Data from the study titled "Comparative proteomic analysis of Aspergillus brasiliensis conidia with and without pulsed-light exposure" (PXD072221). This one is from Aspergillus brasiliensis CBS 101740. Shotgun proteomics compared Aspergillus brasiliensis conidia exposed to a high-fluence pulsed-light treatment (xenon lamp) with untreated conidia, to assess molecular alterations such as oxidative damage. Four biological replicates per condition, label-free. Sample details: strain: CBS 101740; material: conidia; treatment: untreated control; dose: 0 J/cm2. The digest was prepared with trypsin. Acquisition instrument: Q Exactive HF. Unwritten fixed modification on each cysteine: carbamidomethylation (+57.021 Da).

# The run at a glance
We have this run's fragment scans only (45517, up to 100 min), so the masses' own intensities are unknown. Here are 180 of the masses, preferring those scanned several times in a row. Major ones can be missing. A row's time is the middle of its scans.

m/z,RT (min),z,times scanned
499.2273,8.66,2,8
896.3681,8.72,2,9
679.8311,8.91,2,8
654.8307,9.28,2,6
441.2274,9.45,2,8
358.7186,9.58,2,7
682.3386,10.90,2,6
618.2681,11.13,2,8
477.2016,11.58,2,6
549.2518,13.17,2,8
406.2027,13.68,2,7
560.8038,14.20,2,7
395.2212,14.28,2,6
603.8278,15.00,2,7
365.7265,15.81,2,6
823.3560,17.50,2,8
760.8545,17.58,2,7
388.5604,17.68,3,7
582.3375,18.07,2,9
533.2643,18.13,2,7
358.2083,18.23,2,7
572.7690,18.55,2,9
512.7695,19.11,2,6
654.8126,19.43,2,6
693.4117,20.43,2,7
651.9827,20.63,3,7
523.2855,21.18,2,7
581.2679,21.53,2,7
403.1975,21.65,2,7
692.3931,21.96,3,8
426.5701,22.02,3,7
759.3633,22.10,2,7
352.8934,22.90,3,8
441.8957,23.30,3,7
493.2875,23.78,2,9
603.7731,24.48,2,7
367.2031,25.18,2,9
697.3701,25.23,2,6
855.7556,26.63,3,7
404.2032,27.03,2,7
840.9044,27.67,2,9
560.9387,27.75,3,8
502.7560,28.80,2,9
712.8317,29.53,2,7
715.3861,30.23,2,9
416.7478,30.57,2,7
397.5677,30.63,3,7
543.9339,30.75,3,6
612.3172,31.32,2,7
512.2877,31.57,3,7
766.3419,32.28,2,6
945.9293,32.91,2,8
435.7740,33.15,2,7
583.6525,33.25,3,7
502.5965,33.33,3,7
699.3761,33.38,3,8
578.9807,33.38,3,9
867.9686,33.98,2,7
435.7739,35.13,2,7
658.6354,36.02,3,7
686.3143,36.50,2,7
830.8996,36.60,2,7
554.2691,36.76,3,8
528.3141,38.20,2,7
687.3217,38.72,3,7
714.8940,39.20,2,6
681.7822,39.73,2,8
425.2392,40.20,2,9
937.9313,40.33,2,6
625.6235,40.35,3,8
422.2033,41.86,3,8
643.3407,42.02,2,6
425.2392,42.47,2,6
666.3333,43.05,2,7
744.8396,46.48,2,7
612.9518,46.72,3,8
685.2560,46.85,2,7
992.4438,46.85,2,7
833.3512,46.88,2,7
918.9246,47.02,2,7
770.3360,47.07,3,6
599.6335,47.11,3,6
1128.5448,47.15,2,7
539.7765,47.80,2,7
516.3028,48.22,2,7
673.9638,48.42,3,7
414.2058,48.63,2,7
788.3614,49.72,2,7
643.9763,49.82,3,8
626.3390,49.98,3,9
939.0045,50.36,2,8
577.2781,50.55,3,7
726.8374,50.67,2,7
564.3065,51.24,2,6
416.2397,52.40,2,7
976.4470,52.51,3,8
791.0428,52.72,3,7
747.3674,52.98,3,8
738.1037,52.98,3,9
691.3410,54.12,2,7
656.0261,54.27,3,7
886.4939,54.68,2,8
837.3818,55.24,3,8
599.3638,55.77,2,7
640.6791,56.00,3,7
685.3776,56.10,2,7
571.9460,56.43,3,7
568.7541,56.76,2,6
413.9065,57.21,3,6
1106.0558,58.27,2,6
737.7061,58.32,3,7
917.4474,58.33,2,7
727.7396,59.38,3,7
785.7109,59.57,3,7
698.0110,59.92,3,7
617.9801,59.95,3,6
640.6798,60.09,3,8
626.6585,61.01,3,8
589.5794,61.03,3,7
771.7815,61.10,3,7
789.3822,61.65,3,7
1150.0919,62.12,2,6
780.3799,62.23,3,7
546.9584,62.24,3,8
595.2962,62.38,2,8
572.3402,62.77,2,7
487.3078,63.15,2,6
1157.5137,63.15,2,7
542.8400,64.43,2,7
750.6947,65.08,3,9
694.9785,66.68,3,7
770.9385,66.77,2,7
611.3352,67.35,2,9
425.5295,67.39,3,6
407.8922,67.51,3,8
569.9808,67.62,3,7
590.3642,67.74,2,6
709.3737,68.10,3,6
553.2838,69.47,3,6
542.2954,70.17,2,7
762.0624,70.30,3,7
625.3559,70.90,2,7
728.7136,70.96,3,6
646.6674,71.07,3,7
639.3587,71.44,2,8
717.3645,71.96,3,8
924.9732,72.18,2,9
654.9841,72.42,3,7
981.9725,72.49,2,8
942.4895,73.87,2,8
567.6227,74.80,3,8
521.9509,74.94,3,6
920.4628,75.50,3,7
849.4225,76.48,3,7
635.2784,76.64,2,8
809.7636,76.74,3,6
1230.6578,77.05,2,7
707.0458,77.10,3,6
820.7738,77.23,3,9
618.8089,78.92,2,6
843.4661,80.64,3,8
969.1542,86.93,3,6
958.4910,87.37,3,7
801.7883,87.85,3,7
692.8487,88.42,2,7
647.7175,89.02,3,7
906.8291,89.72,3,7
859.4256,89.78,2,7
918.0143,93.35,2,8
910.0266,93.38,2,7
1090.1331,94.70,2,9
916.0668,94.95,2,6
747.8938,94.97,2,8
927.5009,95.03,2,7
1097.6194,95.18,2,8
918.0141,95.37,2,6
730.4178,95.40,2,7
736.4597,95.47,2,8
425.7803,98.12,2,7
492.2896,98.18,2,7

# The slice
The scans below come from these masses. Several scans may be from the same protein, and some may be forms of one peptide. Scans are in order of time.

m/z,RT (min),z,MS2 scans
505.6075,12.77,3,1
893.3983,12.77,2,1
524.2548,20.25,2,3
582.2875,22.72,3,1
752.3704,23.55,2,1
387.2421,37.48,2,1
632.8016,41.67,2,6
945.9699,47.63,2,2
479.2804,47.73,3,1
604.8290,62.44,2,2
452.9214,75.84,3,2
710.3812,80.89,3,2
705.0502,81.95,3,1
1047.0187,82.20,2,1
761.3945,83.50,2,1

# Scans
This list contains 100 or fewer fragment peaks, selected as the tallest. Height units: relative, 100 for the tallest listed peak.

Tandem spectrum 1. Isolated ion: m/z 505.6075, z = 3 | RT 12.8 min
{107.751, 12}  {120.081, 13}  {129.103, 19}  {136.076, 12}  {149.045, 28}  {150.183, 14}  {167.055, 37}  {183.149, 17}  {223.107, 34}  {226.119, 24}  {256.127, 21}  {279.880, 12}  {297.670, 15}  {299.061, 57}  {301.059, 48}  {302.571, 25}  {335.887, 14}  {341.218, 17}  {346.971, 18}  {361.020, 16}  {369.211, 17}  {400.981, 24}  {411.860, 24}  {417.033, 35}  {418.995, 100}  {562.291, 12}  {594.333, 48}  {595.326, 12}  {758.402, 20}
Fragment matches:
297.67,y6²⁺
256.13,b3 +TGP
369.21,b4 +L
594.33,b6 +PQ
129.10,y1-H2O
341.22,a4
Top hit: TGPLPQQQAPAAHAK
Conf.: 90%
Source protein: Uncharacterized protein (ASPBRDRAFT_256920, A0A1L9V2R8)

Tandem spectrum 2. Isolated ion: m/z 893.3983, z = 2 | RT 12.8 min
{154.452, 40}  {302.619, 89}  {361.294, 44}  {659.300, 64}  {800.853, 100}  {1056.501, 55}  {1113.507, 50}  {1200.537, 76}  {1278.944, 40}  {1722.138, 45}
Fragment matches:
659.30,y8
1056.50,y12
1113.51,y13 +G
1200.54,y14 +S
800.85,y18²⁺
Top hit: GGAPTSDSGPGDKPAATGGDA
Conf.: 90%
Source protein: Uncharacterized protein (ASPBRDRAFT_256920, A0A1L9V2R8)

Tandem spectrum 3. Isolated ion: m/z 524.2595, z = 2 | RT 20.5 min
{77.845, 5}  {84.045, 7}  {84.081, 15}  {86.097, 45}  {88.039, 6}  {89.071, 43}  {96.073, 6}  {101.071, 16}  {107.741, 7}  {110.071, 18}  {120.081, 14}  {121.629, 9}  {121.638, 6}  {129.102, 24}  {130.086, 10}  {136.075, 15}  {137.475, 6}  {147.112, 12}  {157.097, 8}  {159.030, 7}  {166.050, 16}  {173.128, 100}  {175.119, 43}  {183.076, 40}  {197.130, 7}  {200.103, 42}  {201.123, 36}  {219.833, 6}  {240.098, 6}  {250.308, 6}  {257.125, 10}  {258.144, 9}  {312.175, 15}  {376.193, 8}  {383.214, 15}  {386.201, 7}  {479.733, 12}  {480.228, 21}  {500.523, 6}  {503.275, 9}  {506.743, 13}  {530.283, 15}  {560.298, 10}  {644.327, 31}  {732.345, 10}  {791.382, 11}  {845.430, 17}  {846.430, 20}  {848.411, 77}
Fragment matches:
175.12,y1 +R
312.18,y2 +H
383.21,y3 +A
530.28,y4 +F
644.33,y5 +N
791.38,y6 +F
848.41,y7 +G
200.10,b2 +AQ
257.13,b3 +G
480.23,y8-NH3²⁺
183.08,b2-NH3
240.10,b3-NH3
84.05,immonium Q-NH3
101.07,immonium Q
110.07,immonium H
120.08,immonium F
Top hit: AQGFNFAHR
Conf.: 99%
Source protein: Uncharacterized protein (ASPBRDRAFT_256920, A0A1L9V2R8)

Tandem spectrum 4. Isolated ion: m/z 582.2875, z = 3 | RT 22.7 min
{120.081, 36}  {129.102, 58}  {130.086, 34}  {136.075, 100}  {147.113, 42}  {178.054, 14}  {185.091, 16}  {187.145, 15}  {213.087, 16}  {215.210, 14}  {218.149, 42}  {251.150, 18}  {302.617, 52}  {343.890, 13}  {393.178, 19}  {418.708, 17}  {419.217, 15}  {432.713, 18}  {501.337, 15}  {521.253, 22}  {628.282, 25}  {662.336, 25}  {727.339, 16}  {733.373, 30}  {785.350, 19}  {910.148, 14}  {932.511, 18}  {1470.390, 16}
Fragment matches:
147.11,y1 +K
218.15,y2 +A
662.34,y6
733.37,y7 +A
628.28,b5
727.34,b6 +V
432.71,b7²⁺ +H
129.10,y1-H2O
130.09,y1-NH3
120.08,immonium F
136.08,immonium Y
Top hit: YNNHVVHFATVDEAK with an M+1 precursor
Conf.: 99%
Source protein: Uncharacterized protein (ASPBRDRAFT_256920, A0A1L9V2R8)

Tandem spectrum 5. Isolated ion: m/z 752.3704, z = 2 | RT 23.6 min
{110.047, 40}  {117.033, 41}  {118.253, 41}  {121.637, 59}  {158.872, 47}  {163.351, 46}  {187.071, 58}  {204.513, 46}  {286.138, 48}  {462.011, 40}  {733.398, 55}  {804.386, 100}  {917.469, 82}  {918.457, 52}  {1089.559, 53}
Fragment matches:
804.39,y7
917.47,y8 +I
1089.56,y10 +TA
187.07,b2 +GE
286.14,b3 +V
Top hit: GEVETAISQNEAQK
Conf.: 90%
Source protein: Uncharacterized protein (ASPBRDRAFT_256920, A0A1L9V2R8)

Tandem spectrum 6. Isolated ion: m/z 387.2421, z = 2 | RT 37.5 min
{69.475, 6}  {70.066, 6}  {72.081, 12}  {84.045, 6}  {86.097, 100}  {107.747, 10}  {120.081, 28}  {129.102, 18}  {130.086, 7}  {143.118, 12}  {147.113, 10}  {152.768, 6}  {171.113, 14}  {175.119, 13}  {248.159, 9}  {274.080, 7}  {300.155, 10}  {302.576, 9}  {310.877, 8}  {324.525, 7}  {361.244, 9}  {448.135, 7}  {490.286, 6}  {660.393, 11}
Fragment matches:
147.11,y1 +K
248.16,y2 +T
361.24,y3 +L
490.29,y4 +E
660.39,y6 +GI
171.11,b2 +LG
129.10,y1-H2O
130.09,y1-NH3
143.12,a2
300.16,GIE internal
84.05,immonium E-H2O
86.10,immonium L/I
Top hit: LGIELTK
Conf.: 99%
Source protein: ribose-phosphate diphosphokinase (ASPBRDRAFT_43843, A0A1L9UH04)

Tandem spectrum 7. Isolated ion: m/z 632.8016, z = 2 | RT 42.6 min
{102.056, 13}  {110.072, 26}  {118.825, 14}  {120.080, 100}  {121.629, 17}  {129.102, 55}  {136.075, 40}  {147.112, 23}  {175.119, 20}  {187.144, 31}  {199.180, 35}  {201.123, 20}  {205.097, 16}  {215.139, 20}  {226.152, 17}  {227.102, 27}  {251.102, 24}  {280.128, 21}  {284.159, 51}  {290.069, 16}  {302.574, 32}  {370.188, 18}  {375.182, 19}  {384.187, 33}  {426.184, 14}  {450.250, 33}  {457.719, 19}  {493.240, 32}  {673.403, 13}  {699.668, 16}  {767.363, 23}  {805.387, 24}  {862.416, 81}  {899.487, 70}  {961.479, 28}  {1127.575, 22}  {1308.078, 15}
Fragment matches: -
Top hit: unassigned

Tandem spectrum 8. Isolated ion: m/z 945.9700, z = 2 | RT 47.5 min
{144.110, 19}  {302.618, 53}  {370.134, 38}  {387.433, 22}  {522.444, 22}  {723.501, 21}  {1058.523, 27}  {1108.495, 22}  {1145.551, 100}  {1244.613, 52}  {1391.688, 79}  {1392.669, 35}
Fragment matches:
1058.52,y9
1145.55,y10 +S
1244.61,y11 +V
1391.69,y12 +F
370.13,b4-NH3
Top hit: QSNGLFVSNVENEQAVR
Conf.: 90%
Source protein: Uncharacterized protein (ASPBRDRAFT_256920, A0A1L9V2R8)

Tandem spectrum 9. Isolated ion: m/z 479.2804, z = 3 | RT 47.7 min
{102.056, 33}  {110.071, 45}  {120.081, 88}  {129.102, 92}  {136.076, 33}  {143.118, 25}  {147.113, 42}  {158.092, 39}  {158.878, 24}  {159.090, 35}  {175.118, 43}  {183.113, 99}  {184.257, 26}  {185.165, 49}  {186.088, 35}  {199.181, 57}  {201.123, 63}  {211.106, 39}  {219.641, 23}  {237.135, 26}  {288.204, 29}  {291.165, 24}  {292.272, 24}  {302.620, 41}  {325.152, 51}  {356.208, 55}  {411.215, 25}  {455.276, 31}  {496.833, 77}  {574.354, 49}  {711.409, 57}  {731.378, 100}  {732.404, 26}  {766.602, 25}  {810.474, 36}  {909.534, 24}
Fragment matches:
147.11,y1 +K
291.17,y3 +SG
574.35,y6 +GIL
711.41,y7 +H
356.21,y7²⁺
810.47,y8 +V
909.53,y9 +V
455.28,y9²⁺
129.10,y1-H2O
211.11,b2-H2O
325.15,b3-H2O
102.06,a1
201.12,a2
110.07,immonium H
Top hit: EVNAIVVHGILSGK
Conf.: 90%
Source protein: ribose-phosphate diphosphokinase (ASPBRDRAFT_43843, A0A1L9UH04)

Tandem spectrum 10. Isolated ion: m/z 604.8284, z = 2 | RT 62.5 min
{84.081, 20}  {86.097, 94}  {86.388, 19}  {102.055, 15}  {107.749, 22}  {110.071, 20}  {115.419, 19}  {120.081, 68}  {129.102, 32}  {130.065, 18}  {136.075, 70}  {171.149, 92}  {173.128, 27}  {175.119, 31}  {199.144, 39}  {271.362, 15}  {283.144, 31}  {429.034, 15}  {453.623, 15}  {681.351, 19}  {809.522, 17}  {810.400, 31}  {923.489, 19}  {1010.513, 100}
Fragment matches:
175.12,y1 +R
681.35,y5
810.40,y6 +E
923.49,y7 +L
1010.51,y8 +S
199.14,b2 +VV
171.15,a2
86.10,immonium L/I
102.06,immonium E
136.08,immonium Y
Top hit: VVSLEEYLTR
Conf.: 99%
Source protein: Oxaloacetate acetylhydrolase (ASPBRDRAFT_78113, A0A1L9U8I8)

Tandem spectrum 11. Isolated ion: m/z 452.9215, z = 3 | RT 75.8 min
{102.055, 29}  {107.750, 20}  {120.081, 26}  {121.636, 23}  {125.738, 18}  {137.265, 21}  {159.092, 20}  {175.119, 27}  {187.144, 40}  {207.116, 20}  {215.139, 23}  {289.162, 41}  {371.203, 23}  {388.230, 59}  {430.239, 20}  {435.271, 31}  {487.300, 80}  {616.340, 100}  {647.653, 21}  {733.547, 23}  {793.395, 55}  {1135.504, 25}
Fragment matches:
175.12,y1 +R
289.16,y2 +N
388.23,y3 +V
487.30,y4 +V
616.34,y5 +E
215.14,b2 +TL
371.20,y3-NH3
187.14,a2
102.06,immonium E
Top hit: TLLDNALEVVNR
Conf.: 99%
Source protein: Uncharacterized protein (ASPBRDRAFT_256920, A0A1L9V2R8)

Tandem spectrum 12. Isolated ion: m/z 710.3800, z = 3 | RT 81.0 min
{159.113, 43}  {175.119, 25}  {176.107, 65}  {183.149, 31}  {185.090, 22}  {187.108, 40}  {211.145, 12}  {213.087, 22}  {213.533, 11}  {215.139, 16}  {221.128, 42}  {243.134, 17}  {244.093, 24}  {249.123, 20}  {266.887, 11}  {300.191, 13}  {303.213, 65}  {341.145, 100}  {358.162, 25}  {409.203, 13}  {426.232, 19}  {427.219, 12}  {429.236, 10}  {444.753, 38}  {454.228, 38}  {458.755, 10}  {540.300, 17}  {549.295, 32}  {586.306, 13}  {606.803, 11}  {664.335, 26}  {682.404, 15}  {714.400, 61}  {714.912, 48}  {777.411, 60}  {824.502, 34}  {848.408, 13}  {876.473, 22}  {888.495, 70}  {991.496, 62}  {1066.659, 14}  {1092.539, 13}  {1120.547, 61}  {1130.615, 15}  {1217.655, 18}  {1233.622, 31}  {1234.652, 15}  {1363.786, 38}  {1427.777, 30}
Fragment matches:
175.12,y1 +R
303.21,y2 +K
888.50,y7
444.75,y7²⁺
1130.62,y9 +EL
1217.66,y10 +S
714.40,y12²⁺ +PL
249.12,b2 +FT
824.50,y7-CH4SO
1363.79,y12-CH4SO
682.40,y12-CH4SO²⁺
221.13,a2
341.15,PDQ internal
427.22,PLSE internal
454.23,PDQL internal
540.30,PLSEL internal
Top hit: FTPDQLPLSELPM[+15.9949]LLDKR
Conf.: 90%
Source protein: Uncharacterized protein (ASPBRDRAFT_256920, A0A1L9V2R8)

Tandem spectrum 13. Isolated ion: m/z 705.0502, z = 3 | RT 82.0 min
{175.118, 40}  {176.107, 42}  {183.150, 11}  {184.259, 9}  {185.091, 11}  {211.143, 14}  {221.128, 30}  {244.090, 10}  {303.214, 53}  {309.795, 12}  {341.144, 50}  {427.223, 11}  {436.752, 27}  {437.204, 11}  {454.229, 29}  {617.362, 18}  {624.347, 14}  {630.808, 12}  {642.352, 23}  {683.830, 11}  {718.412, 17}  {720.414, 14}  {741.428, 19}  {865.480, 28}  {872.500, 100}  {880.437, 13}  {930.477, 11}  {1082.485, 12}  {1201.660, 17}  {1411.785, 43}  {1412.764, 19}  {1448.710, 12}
Compared with scan 12, this peptide measures about 15.99 Da lighter. Shared peaks include scan 12's y1 and y2. Shifted by that mass, divided by the ion's charge: scan 12's y7 to 872.50, y7²⁺ to 436.75, y10 to 1201.66.
Fragment matches:
175.12,y1 +R
303.21,y2 +K
872.50,y7
436.75,y7²⁺
1201.66,y10 +SEL
1411.79,y12 +PL
221.13,a2
183.15,LP-CO internal
211.14,LP internal
244.09,DQ internal
341.14,PDQ internal
454.23,PDQL internal
Top hit: FTPDQLPLSELPMLLDKR
Conf.: 90%
Source protein: Uncharacterized protein (ASPBRDRAFT_256920, A0A1L9V2R8)

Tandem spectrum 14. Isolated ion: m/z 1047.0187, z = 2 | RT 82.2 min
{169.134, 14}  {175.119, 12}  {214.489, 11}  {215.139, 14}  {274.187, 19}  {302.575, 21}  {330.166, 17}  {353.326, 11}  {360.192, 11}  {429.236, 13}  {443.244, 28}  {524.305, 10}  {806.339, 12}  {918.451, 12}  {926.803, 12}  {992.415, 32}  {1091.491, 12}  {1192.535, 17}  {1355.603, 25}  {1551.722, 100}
Fragment matches:
175.12,y1 +R
274.19,y2 +V
806.34,y7
992.42,y8 +W
1091.49,y9 +V
1192.54,y10 +T
1355.60,y11 +Y
1551.72,y13 +PV
215.14,b2 +LT
443.24,b4 +LD
524.31,b5-H2O
330.17,TLD internal
360.19,PVY internal
429.24,TLDV internal
Top hit: LTLDVPVYTVWGACEDVR
Conf.: 99%
Source protein: Uncharacterized protein (ASPBRDRAFT_256920, A0A1L9V2R8)

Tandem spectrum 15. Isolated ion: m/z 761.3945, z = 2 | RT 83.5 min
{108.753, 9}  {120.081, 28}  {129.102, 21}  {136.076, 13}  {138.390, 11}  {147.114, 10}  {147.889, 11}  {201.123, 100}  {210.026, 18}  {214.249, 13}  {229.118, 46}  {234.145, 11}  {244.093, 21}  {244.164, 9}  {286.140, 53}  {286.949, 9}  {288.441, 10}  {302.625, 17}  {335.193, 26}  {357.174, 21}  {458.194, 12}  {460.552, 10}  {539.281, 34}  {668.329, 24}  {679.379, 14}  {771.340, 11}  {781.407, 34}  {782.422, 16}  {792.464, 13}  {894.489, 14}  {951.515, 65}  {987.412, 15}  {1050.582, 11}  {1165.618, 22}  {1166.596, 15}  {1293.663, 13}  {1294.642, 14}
Fragment matches:
147.11,y1 +K
234.15,y2 +S
335.19,y3 +T
539.28,y5 +GF
668.33,y6 +E
781.41,y7 +L
894.49,y8 +L
951.52,y9 +G
1050.58,y10 +V
1165.62,y11 +D
1293.66,y13 +GA
229.12,b2 +DL
286.14,b3 +G
357.17,b4 +A
129.10,y1-H2O
201.12,a2
244.09,GAD internal
120.08,immonium F
Top hit: DLGADVGLLEGFTSK
Conf.: 99%
Source protein: Oxaloacetate acetylhydrolase (ASPBRDRAFT_78113, A0A1L9U8I8)
Likely co-fragmented peptide: SIVHEIILM[+15.9949]LESEGYFDRN, 3+, precursor 761.04. Ions: b6 679.38, y6 771.34, b7 792.46, y8 987.41

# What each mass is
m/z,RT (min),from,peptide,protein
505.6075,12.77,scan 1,TGPLPQQQAPAAHAK,Uncharacterized protein (A0A1L9V2R8)
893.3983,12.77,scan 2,GGAPTSDSGPGDKPAATGGDA,Uncharacterized protein (A0A1L9V2R8)
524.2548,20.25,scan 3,AQGFNFAHR,Uncharacterized protein (A0A1L9V2R8)
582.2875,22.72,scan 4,YNNHVVHFATVDEAK with an M+1 precursor,Uncharacterized protein (A0A1L9V2R8)
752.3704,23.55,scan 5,GEVETAISQNEAQK,Uncharacterized protein (A0A1L9V2R8)
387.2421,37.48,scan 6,LGIELTK,ribose-phosphate diphosphokinase (A0A1L9UH04)
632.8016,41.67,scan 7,no label,-
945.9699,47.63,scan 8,QSNGLFVSNVENEQAVR,Uncharacterized protein (A0A1L9V2R8)
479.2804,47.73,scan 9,EVNAIVVHGILSGK,ribose-phosphate diphosphokinase (A0A1L9UH04)
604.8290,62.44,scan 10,VVSLEEYLTR,Oxaloacetate acetylhydrolase (A0A1L9U8I8)
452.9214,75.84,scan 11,TLLDNALEVVNR,Uncharacterized protein (A0A1L9V2R8)
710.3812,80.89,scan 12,FTPDQLPLSELPM[+15.9949]LLDKR,Uncharacterized protein (A0A1L9V2R8)
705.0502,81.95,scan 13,FTPDQLPLSELPMLLDKR,Uncharacterized protein (A0A1L9V2R8)
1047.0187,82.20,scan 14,LTLDVPVYTVWGACEDVR,Uncharacterized protein (A0A1L9V2R8)
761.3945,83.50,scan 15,DLGADVGLLEGFTSK,Oxaloacetate acetylhydrolase (A0A1L9U8I8)

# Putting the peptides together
- Scans 1, 2, 3, 4, 5, 8, 11, 12, 13 and 14: 9 peptides of Uncharacterized protein (ASPBRDRAFT_256920, A0A1L9V2R8). These scans cover residues 126-161, 320-345, 405-413, 458-472, 537-553, 573-587 and 683-703 of its 703 residues.
- Scans 6 and 9: 2 peptides of ribose-phosphate diphosphokinase (ASPBRDRAFT_43843, A0A1L9UH04). These scans cover residues 25-31 and 245-258 of its 320 residues.
- Scans 10 and 15: 2 peptides of Oxaloacetate acetylhydrolase (ASPBRDRAFT_78113, A0A1L9U8I8). These scans cover residues 173-182 and 223-237 of its 341 residues.